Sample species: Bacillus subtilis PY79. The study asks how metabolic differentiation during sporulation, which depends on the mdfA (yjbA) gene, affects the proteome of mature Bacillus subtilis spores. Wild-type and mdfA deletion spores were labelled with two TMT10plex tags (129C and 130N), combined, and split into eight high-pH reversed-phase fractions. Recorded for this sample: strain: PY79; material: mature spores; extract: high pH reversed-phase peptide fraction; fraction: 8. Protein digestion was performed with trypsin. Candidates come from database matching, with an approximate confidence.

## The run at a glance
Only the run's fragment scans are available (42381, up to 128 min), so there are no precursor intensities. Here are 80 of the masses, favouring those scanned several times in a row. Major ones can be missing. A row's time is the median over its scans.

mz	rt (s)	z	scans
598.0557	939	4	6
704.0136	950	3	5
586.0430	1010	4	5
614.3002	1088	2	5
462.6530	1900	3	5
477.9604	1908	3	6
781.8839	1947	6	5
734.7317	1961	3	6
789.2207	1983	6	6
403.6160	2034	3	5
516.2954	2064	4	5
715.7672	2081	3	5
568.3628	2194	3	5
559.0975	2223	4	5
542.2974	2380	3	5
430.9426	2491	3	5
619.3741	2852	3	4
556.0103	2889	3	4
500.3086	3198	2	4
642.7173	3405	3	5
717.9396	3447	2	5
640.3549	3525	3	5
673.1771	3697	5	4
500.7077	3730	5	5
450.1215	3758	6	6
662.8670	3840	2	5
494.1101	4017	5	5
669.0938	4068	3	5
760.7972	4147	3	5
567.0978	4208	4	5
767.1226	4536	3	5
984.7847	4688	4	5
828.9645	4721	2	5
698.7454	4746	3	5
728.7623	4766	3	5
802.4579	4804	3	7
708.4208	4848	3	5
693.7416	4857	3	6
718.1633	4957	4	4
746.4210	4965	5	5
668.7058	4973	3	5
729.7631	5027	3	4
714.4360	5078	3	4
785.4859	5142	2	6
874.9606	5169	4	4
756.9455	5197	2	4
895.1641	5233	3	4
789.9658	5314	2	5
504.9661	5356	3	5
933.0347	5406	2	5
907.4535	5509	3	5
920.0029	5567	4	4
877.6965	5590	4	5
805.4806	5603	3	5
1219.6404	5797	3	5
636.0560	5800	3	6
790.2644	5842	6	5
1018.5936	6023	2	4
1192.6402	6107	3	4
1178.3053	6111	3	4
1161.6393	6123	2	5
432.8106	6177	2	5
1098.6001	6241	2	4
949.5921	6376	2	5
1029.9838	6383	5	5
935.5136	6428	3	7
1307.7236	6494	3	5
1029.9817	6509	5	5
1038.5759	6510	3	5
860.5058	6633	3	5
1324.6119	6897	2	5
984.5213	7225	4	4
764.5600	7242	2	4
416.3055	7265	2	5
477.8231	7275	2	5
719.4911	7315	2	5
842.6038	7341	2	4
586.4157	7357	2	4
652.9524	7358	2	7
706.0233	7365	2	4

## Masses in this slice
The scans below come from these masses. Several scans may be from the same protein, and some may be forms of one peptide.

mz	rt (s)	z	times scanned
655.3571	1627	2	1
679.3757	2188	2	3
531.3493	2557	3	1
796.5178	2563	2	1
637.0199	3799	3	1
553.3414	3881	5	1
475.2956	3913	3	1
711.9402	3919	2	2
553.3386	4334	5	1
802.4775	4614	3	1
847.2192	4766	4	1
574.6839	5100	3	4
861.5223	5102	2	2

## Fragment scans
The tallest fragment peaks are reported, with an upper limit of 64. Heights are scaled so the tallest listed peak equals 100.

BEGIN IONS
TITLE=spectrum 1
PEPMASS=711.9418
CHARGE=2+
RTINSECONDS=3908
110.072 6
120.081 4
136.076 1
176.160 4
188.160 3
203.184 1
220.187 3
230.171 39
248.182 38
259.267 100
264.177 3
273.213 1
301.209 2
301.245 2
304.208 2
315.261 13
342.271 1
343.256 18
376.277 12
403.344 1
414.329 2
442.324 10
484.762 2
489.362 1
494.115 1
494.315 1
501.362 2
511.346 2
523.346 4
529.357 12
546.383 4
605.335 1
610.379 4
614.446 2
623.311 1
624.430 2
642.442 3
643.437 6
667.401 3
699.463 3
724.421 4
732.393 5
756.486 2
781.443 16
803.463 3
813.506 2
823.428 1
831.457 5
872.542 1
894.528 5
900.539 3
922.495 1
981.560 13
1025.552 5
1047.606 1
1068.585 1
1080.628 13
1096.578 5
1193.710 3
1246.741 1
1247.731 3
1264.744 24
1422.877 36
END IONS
First choice: [TMT6plex]-IVSLGGGSFK[TMT6plex]
Probability correct: 99%
Fragment ions:
- imm. F, 120.081
- tag ion, 230.171
- a1, 315.261
- b1, 343.256
- y1, 376.277
- a2, 414.329
- b2, 442.324
- a3, 501.362
- b3-H2O, 511.346
- y2, 523.346
- b3, 529.357
- y3, 610.379
- a4, 614.446
- b4-H2O, 624.430
- b4, 642.442
- y4, 667.401
- b5, 699.463
- y5, 724.421
- b6, 756.486
- y6, 781.443
- b7, 813.506
- a8, 872.542
- y7, 894.528
- b8, 900.539
- y8, 981.560
- b9, 1047.606
- y9, 1080.628
- prec, 1422.877

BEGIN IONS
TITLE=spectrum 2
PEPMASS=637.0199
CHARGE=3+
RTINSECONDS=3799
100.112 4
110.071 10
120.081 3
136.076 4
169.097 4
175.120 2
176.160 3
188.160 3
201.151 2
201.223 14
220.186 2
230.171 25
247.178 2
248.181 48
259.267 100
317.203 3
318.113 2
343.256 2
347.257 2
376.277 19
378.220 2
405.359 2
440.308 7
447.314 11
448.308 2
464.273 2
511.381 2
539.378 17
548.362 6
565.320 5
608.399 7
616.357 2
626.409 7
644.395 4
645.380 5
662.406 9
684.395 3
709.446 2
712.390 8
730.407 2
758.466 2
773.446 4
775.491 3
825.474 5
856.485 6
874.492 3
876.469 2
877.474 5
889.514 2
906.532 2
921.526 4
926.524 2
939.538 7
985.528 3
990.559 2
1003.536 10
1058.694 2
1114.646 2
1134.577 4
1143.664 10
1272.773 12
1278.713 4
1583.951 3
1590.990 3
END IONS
First choice: [TMT6plex]-PLVSM[Oxidation]TEMLNTAK[TMT6plex]
Probability correct: 99%
Fragment ions:
- tag ion, 230.171
- y1, 376.277
- b2, 440.308
- y2, 447.314
- a3, 511.381
- b3, 539.378
- y3, 548.362
- b4-H2O, 608.399
- b4, 626.409
- y4-H2O, 644.395
- y4-NH3, 645.380
- y4, 662.406
- b5-CH4SO, 709.446
- y5-NH3, 758.466
- b5, 773.446
- y5, 775.491
- b6-H2O, 856.485
- b6, 874.492
- y6, 906.532
- b7-CH4SO, 939.538
- b7-H2O, 985.528
- b7, 1003.536
- b8, 1134.577

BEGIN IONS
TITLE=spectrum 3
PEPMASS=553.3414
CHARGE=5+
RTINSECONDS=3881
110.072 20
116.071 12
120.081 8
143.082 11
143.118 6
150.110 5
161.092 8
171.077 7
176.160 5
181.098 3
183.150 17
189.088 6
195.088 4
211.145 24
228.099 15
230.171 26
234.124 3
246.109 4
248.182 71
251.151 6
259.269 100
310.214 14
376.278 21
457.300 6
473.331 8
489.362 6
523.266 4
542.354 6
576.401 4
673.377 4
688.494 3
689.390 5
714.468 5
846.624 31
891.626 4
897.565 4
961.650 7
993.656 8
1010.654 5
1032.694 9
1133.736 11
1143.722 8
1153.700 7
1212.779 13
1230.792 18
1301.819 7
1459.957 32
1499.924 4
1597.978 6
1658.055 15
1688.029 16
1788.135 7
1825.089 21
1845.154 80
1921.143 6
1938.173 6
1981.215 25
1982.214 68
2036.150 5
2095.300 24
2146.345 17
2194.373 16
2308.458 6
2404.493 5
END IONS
First choice: [TMT6plex]-STGLPLVLHGGTGIPTADIK[TMT6plex]K[TMT6plex]
Probability correct: 90%
Fragment ions:
- imm. H, 110.072
- tag ion, 230.171
- y1, 376.278
- y3, 846.624
- b7, 897.565
- y4, 961.650
- b8, 1010.654
- y5, 1032.694
- y6, 1133.736
- y7-H2O, 1212.779
- y7, 1230.792
- y12-H2O, 1597.978

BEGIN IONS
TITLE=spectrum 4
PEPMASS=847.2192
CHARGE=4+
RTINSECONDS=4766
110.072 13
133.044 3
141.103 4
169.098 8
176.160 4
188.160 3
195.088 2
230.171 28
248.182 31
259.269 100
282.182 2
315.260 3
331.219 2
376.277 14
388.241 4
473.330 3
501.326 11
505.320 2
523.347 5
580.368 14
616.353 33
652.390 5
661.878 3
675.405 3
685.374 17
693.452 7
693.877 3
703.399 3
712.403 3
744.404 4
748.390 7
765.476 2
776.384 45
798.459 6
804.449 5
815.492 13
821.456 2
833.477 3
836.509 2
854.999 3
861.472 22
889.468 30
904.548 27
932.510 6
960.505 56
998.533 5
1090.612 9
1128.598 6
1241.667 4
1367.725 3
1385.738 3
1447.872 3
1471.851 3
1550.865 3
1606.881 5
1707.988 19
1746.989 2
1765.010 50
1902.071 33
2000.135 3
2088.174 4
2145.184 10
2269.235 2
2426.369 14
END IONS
First choice: [TMT6plex]-TGIDC[Carbamidomethyl]LAPALGSVHGPYK[TMT6plex]GEPNLGFK[TMT6plex]
Probability correct: 99%
Fragment ions:
- imm. H, 110.072
- imm. C(cam), 133.044
- internal AP-CO, 141.103
- internal AP, 169.098
- internal HG, 195.088
- tag ion, 230.171
- internal LAP, 282.182
- b1, 331.219
- y1, 376.277
- b2, 388.241
- a3, 473.330
- b3, 501.326
- y2, 523.347
- y3, 580.368
- b4, 616.353
- internal GPYK[TMT6plex], 675.405
- y4, 693.452
- a5, 748.390
- b5, 776.384
- internal PYK[TMT6plex]GE, 804.449
- a6, 861.472
- b6, 889.468
- y6, 904.548
- a7, 932.510
- b7, 960.505
- y8, 1090.612
- b9, 1128.598
- b12-H2O, 1367.725
- b12, 1385.738
- y9, 1447.872
- y11, 1707.988
- y12-H2O, 1746.989
- y12, 1765.010
- y13, 1902.071
- y15, 2088.174
- y16, 2145.184
- y19, 2426.369

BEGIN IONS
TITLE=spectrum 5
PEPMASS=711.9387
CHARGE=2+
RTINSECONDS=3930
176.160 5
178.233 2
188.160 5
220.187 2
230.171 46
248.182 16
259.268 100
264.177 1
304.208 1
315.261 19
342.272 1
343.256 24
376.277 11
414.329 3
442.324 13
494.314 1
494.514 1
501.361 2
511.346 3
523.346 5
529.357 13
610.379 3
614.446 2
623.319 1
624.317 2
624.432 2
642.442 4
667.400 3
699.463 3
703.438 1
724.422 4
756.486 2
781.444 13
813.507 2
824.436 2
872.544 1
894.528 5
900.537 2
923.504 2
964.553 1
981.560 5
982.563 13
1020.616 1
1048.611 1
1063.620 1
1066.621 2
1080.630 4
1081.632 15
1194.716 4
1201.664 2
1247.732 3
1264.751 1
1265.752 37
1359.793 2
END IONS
The same precursor as scan 1 and at about the same time. Recurring here: scan 1's y2, y3, y4, y5, y6, y7, y8 and y9.
First choice: [TMT6plex]-IVSLGGGSFK[TMT6plex]
Probability correct: 99%
Fragment ions:
- tag ion, 230.171
- a1, 315.261
- b1, 343.256
- y1, 376.277
- a2, 414.329
- b2, 442.324
- a3, 501.361
- b3-H2O, 511.346
- y2, 523.346
- b3, 529.357
- y3, 610.379
- a4, 614.446
- b4-H2O, 624.432
- b4, 642.442
- y4, 667.400
- b5, 699.463
- y5, 724.422
- b6, 756.486
- y6, 781.444
- b7, 813.507
- a8, 872.544
- y7, 894.528
- b8, 900.537
- y8, 981.560
- y9, 1080.630

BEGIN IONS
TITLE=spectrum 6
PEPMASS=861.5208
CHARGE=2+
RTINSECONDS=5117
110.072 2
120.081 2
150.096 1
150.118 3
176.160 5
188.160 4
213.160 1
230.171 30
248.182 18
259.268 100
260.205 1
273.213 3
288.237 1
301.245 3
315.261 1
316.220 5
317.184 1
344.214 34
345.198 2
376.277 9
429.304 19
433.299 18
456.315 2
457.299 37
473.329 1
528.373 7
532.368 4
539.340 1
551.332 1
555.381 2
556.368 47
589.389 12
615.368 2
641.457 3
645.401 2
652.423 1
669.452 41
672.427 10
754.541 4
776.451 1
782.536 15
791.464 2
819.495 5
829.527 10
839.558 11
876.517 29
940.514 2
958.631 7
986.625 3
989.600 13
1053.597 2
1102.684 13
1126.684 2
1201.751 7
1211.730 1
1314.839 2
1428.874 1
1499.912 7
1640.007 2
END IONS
First choice: [TMT6plex]-NIVLIGFM[Oxidation]GVGK[TMT6plex]
Probability correct: 99%
Fragment ions:
- imm. F, 120.081
- internal IV, 213.160
- tag ion, 230.171
- a1, 316.220
- b1, 344.214
- y1, 376.277
- a2, 429.304
- y2, 433.299
- b2, 457.299
- a3, 528.373
- y3, 532.368
- b3-NH3, 539.340
- b3, 556.368
- y4, 589.389
- a4, 641.457
- b4-NH3, 652.423
- b4, 669.452
- y5-CH4SO, 672.427
- a5, 754.541
- b5, 782.536
- y6-CH4SO, 819.495
- prec-CH4SO++, 829.527
- b6, 839.558
- y7-CH4SO, 876.517
- y7, 940.514
- a7, 958.631
- b7, 986.625
- y8-CH4SO, 989.600
- y8, 1053.597
- y9-CH4SO, 1102.684
- b9-CH4SO, 1126.684
- y10-CH4SO, 1201.751
- y11-CH4SO, 1314.839

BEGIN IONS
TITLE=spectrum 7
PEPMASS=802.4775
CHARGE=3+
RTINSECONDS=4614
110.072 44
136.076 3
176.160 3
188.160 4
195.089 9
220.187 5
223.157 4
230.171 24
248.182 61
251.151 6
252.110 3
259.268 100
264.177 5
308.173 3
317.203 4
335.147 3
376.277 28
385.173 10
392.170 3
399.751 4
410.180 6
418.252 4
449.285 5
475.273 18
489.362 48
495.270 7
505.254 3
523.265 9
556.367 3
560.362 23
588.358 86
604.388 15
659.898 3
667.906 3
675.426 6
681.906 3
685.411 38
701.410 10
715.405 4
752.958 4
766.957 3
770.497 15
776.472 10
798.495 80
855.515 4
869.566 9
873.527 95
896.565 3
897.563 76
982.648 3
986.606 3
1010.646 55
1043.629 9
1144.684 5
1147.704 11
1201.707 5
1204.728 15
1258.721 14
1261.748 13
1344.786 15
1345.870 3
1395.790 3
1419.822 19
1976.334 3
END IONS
Compared with scan 3, the neutral mass is about 357.26 Da lighter. The peaks in common include that scan's b7, b8 and y1. Shifted by that mass: scan 3's y3 to 489.362 (y2 here), y4 to 604.388 (y3 here), y5 to 675.426 (y4 here), y6 to 776.472 (y5 here), y7 to 873.527 (y6 here).
First choice: [TMT6plex]-STGLPLVLHGGTGIPTADIK[TMT6plex]
Probability correct: 99%
Fragment ions:
- imm. H, 110.072
- internal HG, 195.089
- internal LH-CO, 223.157
- tag ion, 230.171
- internal LH, 251.151
- internal HGG, 252.110
- internal LHG, 308.173
- b1, 317.203
- y1, 376.277
- internal PTAD, 385.173
- b2, 418.252
- b3, 475.273
- y2, 489.362
- a4, 560.362
- b4, 588.358
- y3, 604.388
- y4, 675.426
- b12++, 681.906
- b5, 685.411
- b13-H2O++, 701.410
- b14++, 766.957
- a6, 770.497
- y5, 776.472
- b6, 798.495
- y6-H2O, 855.515
- a7, 869.566
- y6, 873.527
- b7, 897.563
- a8, 982.648
- y7, 986.606
- b8, 1010.646
- y8, 1043.629
- y9, 1144.684
- b9, 1147.704
- y10, 1201.707
- b10, 1204.728
- y11, 1258.721
- b11, 1261.748
- b12-H2O, 1344.786
- y12, 1395.790
- b13, 1419.822

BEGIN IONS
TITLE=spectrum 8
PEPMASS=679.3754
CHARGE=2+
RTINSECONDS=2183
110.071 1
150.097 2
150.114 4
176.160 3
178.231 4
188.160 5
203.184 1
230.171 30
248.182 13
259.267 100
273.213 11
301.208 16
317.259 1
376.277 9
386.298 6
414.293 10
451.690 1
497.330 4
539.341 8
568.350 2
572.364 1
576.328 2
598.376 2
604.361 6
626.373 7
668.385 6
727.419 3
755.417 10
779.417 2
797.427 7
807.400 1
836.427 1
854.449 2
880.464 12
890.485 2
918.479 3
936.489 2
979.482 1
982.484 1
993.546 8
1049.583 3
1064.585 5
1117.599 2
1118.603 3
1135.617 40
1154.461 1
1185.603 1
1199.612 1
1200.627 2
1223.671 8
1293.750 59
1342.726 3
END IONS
First choice: [TMT6plex]-ALM[Oxidation]EEYK[TMT6plex]
Probability correct: 99%
Fragment ions:
- tag ion, 230.171
- a1, 273.213
- b1, 301.208
- y1, 376.277
- a2, 386.298
- b2, 414.293
- b3-CH4SO, 497.330
- y2, 539.341
- b4-CH4SO, 626.373
- y3, 668.385
- b5-CH4SO, 755.417
- y4-H2O, 779.417
- y4, 797.427
- y5-CH4SO, 880.464
- b6-CH4SO, 918.479
- b6, 982.484
- y6-CH4SO, 993.546

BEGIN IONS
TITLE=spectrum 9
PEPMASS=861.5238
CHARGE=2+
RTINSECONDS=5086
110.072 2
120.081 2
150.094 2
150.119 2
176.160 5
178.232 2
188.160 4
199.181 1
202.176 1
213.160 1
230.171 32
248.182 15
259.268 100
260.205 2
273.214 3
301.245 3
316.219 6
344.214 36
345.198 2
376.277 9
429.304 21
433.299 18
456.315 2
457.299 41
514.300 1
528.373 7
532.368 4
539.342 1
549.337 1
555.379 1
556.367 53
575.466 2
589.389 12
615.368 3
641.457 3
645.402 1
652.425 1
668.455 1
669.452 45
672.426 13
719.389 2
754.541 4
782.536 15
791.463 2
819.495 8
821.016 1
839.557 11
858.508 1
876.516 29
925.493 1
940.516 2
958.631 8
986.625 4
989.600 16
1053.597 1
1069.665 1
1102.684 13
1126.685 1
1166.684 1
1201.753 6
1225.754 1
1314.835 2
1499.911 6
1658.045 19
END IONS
Same precursor as scan 6. Recurring here: that scan's b6, b7, y1, y2, y3, y4, y7 and y8.
First choice: [TMT6plex]-NIVLIGFM[Oxidation]GVGK[TMT6plex]
Probability correct: 99%
Fragment ions:
- imm. F, 120.081
- internal IV, 213.160
- tag ion, 230.171
- a1, 316.219
- b1, 344.214
- y1, 376.277
- a2, 429.304
- y2, 433.299
- b2, 457.299
- a3, 528.373
- y3, 532.368
- b3-NH3, 539.342
- b3, 556.367
- y4, 589.389
- a4, 641.457
- b4-NH3, 652.425
- b4, 669.452
- y5-CH4SO, 672.426
- a5, 754.541
- b5, 782.536
- y6-CH4SO, 819.495
- b6, 839.557
- y7-CH4SO, 876.516
- y7, 940.516
- a7, 958.631
- b7, 986.625
- y8-CH4SO, 989.600
- y8, 1053.597
- b8-CH4SO, 1069.665
- y9-CH4SO, 1102.684
- b9-CH4SO, 1126.685
- y9, 1166.684
- y10-CH4SO, 1201.753
- b10-CH4SO, 1225.754
- y11-CH4SO, 1314.835

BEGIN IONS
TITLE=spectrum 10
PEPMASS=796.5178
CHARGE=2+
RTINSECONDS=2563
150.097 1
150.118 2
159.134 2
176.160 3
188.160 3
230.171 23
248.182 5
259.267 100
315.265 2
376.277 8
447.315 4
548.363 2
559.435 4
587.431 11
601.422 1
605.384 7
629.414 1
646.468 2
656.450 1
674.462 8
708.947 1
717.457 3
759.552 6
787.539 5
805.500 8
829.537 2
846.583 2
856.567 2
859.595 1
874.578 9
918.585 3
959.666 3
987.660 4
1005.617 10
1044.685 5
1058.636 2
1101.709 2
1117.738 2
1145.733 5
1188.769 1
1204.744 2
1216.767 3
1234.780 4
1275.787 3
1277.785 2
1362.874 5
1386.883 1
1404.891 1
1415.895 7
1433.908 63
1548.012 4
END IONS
First choice: [TMT6plex]-K[TMT6plex]SISLGTAK[TMT6plex]
Probability correct: 99%
Fragment ions:
- tag ion, 230.171
- y1, 376.277
- y2, 447.315
- y3, 548.363
- a1, 559.435
- b1, 587.431
- y4, 605.384
- a2, 646.468
- b2-H2O, 656.450
- b2, 674.462
- a3, 759.552
- b3, 787.539
- y6, 805.500
- a4, 846.583
- b4-H2O, 856.567
- b4, 874.578
- y7, 918.585
- a5, 959.666
- b5, 987.660
- y8, 1005.617
- b6, 1044.685
- a7, 1117.738
- b7, 1145.733
- a8, 1188.769
- b8, 1216.767

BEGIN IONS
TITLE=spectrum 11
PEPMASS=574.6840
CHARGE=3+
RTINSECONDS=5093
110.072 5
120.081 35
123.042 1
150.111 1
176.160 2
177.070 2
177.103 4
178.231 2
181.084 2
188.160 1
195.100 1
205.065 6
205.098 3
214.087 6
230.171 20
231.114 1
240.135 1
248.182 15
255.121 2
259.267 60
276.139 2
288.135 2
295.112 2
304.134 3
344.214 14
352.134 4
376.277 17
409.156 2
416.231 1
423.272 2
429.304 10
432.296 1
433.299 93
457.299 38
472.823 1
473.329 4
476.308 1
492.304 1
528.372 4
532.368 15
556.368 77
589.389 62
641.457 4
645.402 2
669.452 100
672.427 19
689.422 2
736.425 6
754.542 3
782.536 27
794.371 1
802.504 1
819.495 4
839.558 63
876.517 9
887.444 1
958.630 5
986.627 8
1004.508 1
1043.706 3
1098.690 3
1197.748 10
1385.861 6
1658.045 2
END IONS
The same neutral mass as scan 9, at another charge and at about the same time. The peaks in common include scan 9's b4, b5, b6, b7, y1, y2, y3 and y4.
First choice: [TMT6plex]-NIVLIGFM[Oxidation]GVGK[TMT6plex]
Probability correct: 99%
Fragment ions:
- imm. F, 120.081
- internal M[Oxidation]G-CO, 177.070
- internal GF-CO, 177.103
- internal M[Oxidation]G, 205.065
- internal GF, 205.098
- tag ion, 230.171
- internal FM[Oxidation], 295.112
- internal M[Oxidation]GV, 304.134
- b1, 344.214
- internal GFM[Oxidation], 352.134
- y1, 376.277
- internal GFM[Oxidation]G, 409.156
- a2, 429.304
- y2, 433.299
- b2, 457.299
- a3, 528.372
- y3, 532.368
- b3, 556.368
- y4, 589.389
- a4, 641.457
- b4, 669.452
- y5-CH4SO, 672.427
- y5, 736.425
- a5, 754.542
- b5, 782.536
- y6-CH4SO, 819.495
- b6, 839.558
- y7-CH4SO, 876.517
- a7, 958.630
- b7, 986.627

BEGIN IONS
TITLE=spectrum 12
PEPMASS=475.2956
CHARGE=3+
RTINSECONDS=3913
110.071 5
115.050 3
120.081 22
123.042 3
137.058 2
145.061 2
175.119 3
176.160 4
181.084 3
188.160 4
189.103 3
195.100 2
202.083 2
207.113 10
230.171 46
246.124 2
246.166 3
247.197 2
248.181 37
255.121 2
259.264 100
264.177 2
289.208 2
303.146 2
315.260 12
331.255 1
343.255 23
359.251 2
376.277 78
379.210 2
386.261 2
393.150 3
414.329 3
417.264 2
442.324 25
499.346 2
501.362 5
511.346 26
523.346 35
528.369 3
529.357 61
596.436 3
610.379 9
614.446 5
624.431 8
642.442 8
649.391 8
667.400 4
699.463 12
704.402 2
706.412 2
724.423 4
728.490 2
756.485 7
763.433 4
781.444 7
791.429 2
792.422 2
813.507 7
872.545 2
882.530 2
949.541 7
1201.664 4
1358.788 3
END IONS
First choice: [TMT6plex]-IVSLGGGSFK[TMT6plex] as its M+1 isotope
Probability correct: 99%
Fragment ions:
- internal GG, 115.050
- imm. F, 120.081
- internal GS, 145.061
- internal GGS, 202.083
- tag ion, 230.171
- a1, 315.260
- b1, 343.255
- y1-NH3, 359.251
- y1, 376.277
- a2, 414.329
- b2, 442.324
- a3, 501.362
- b3-H2O, 511.346
- y2, 523.346
- b3, 529.357
- y3, 610.379
- a4, 614.446
- b4-H2O, 624.431
- b4, 642.442
- y4-H2O, 649.391
- y4, 667.400
- b5, 699.463
- y5-H2O, 706.412
- y5, 724.423
- a6, 728.490
- b6, 756.485
- y6-H2O, 763.433
- y6, 781.444
- b7, 813.507
- b8-H2O, 882.530

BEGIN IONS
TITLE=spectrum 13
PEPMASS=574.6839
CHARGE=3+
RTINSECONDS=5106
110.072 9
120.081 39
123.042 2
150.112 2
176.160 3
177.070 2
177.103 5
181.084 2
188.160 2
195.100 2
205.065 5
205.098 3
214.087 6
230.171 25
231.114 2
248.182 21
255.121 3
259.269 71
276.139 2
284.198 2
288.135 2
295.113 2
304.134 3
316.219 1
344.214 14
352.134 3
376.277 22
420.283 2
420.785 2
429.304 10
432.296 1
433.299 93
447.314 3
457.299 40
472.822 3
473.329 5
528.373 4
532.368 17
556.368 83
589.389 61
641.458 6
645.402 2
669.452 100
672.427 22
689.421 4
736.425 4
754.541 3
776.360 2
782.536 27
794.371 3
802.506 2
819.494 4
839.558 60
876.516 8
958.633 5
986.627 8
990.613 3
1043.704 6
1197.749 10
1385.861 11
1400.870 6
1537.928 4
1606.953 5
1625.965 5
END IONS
The same precursor as scan 11 and at about the same time. Shared peaks include that scan's b5, b6, b7, y1, y2, y3, y4 and y5.
First choice: [TMT6plex]-NIVLIGFM[Oxidation]GVGK[TMT6plex]
Probability correct: 99%
Fragment ions:
- imm. F, 120.081
- internal M[Oxidation]G-CO, 177.070
- internal GF-CO, 177.103
- internal M[Oxidation]G, 205.065
- internal GF, 205.098
- tag ion, 230.171
- internal LIG, 284.198
- internal FM[Oxidation], 295.113
- internal M[Oxidation]GV, 304.134
- a1, 316.219
- b1, 344.214
- internal GFM[Oxidation], 352.134
- y1, 376.277
- a2, 429.304
- y2, 433.299
- b2, 457.299
- a3, 528.373
- y3, 532.368
- b3, 556.368
- y4, 589.389
- a4, 641.458
- b4, 669.452
- y5-CH4SO, 672.427
- y5, 736.425
- a5, 754.541
- b5, 782.536
- y6-CH4SO, 819.494
- b6, 839.558
- y7-CH4SO, 876.516
- a7, 958.633
- b7, 986.627

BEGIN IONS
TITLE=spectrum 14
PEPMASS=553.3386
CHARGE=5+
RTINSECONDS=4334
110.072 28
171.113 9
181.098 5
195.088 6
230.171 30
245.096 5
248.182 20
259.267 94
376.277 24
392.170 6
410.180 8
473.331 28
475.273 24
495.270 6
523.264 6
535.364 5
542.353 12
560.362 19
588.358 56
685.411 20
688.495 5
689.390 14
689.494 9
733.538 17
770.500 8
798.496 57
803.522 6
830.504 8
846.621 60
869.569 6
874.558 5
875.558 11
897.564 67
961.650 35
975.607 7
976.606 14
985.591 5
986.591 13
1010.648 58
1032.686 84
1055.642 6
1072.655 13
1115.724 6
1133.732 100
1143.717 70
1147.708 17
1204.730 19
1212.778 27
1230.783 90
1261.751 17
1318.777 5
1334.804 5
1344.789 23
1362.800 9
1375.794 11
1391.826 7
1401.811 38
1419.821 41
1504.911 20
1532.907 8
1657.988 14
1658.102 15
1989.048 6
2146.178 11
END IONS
Same precursor as scan 3, but 8 min later. Recurring here: that scan's b7, b8, y1, y3, y4, y5, y6 and y7.
First choice: [TMT6plex]-STGLPLVLHGGTGIPTADIK[TMT6plex]K[TMT6plex]
Probability correct: 99%
Fragment ions:
- imm. H, 110.072
- internal GL, 171.113
- internal HG, 195.088
- tag ion, 230.171
- y1, 376.277
- b3, 475.273
- a4, 560.362
- b4, 588.358
- b5, 685.411
- y2, 733.538
- a6, 770.500
- b6, 798.496
- y3, 846.621
- a7, 869.569
- b7, 897.564
- y4, 961.650
- b8, 1010.648
- y5, 1032.686
- y6-H2O, 1115.724
- y6, 1133.732
- b9, 1147.708
- b10, 1204.730
- y7-H2O, 1212.778
- y7, 1230.783
- b11, 1261.751
- a12, 1334.804
- b12-H2O, 1344.789
- b12, 1362.800
- a13, 1391.826
- b13-H2O, 1401.811
- b13, 1419.821
- a14, 1504.911
- b14, 1532.907

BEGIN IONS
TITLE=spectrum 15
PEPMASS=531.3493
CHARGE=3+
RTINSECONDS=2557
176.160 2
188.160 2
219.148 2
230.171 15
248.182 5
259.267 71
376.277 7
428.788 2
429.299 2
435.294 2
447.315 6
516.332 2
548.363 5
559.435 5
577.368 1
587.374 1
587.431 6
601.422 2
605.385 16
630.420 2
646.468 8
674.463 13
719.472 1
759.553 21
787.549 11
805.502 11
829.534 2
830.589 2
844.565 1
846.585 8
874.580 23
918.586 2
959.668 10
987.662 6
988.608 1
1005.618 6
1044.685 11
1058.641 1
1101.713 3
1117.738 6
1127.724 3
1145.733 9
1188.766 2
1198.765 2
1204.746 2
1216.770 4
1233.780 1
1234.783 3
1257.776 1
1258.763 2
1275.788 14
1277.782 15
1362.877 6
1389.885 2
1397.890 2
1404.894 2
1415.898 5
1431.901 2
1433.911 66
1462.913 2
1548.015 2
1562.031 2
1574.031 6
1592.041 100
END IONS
The same neutral mass as scan 10, in a different charge state and at about the same time. The peaks in common include that scan's b8, y1, y2, y3, y4, y6, y7 and y8.
First choice: [TMT6plex]-K[TMT6plex]SISLGTAK[TMT6plex]
Probability correct: 99%
Fragment ions:
- tag ion, 230.171
- y1, 376.277
- b4-H2O++, 428.788
- y2, 447.315
- y3, 548.363
- a1, 559.435
- y4-H2O, 587.374
- b1, 587.431
- y4, 605.385
- a2, 646.468
- b2, 674.463
- a3, 759.553
- b3, 787.549
- y6, 805.502
- a4, 846.585
- b4, 874.580
- y7, 918.586
- a5, 959.668
- b5, 987.662
- y8, 1005.618
- b6, 1044.685
- a7, 1117.738
- b7-H2O, 1127.724
- b7, 1145.733
- b8-H2O, 1198.765
- b8, 1216.770
- prec, 1592.041

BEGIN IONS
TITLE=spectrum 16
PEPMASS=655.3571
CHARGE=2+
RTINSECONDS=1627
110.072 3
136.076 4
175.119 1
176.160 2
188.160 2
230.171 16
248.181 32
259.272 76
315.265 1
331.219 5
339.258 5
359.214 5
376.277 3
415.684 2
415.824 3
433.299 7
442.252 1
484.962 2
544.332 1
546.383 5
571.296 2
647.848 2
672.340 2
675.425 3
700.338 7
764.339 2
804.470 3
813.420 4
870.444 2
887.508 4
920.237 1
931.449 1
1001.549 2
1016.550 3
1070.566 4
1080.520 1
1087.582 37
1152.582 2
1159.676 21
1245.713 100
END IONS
First choice: [TMT6plex]-EM[Oxidation]EEIGK[TMT6plex]
Probability correct: 90%
Fragment ions:
- tag ion, 230.171
- a1, 331.219
- b1, 359.214
- y1, 376.277
- y2, 433.299
- b2-CH4SO, 442.252
- y3, 546.383
- b3-CH4SO, 571.296
- y4, 675.425
- b4-CH4SO, 700.338
- b4, 764.339
- y5, 804.470
- b5-CH4SO, 813.420
- b6-CH4SO, 870.444
- y6-CH4SO, 887.508

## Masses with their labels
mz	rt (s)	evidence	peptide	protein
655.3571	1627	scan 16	[TMT6plex]-EM[Oxidation]EEIGK[TMT6plex]	fbaA
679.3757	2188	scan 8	[TMT6plex]-ALM[Oxidation]EEYK[TMT6plex]	fbaA
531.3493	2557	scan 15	[TMT6plex]-K[TMT6plex]SISLGTAK[TMT6plex]	fbaA
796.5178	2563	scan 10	[TMT6plex]-K[TMT6plex]SISLGTAK[TMT6plex]	fbaA
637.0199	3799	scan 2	[TMT6plex]-PLVSM[Oxidation]TEMLNTAK[TMT6plex]	fbaA
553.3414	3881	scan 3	[TMT6plex]-STGLPLVLHGGTGIPTADIK[TMT6plex]K[TMT6plex]	fbaA
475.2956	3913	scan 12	[TMT6plex]-IVSLGGGSFK[TMT6plex] as its M+1 isotope	aroK
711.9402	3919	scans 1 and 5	[TMT6plex]-IVSLGGGSFK[TMT6plex]	aroK
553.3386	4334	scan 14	[TMT6plex]-STGLPLVLHGGTGIPTADIK[TMT6plex]K[TMT6plex]	fbaA
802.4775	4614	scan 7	[TMT6plex]-STGLPLVLHGGTGIPTADIK[TMT6plex]	fbaA
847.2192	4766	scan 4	[TMT6plex]-TGIDC[Carbamidomethyl]LAPALGSVHGPYK[TMT6plex]GEPNLGFK[TMT6plex]	fbaA
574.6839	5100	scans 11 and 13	[TMT6plex]-NIVLIGFM[Oxidation]GVGK[TMT6plex]	aroK
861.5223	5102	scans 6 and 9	[TMT6plex]-NIVLIGFM[Oxidation]GVGK[TMT6plex]	aroK

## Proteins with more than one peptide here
- Scans 1, 5, 6, 9, 11, 12 and 13: 2 peptides of Shikimate kinase (aroK, P37944). These scans cover residues 13-24 and 85-94 of its 186 residues.
- Scans 2, 3, 4, 7, 8, 10, 14, 15 and 16: 7 peptides of Probable fructose-bisphosphate aldolase (fbaA, P13243). These scans cover residues 2-14, 69-75 and 168-229 of its 285 residues.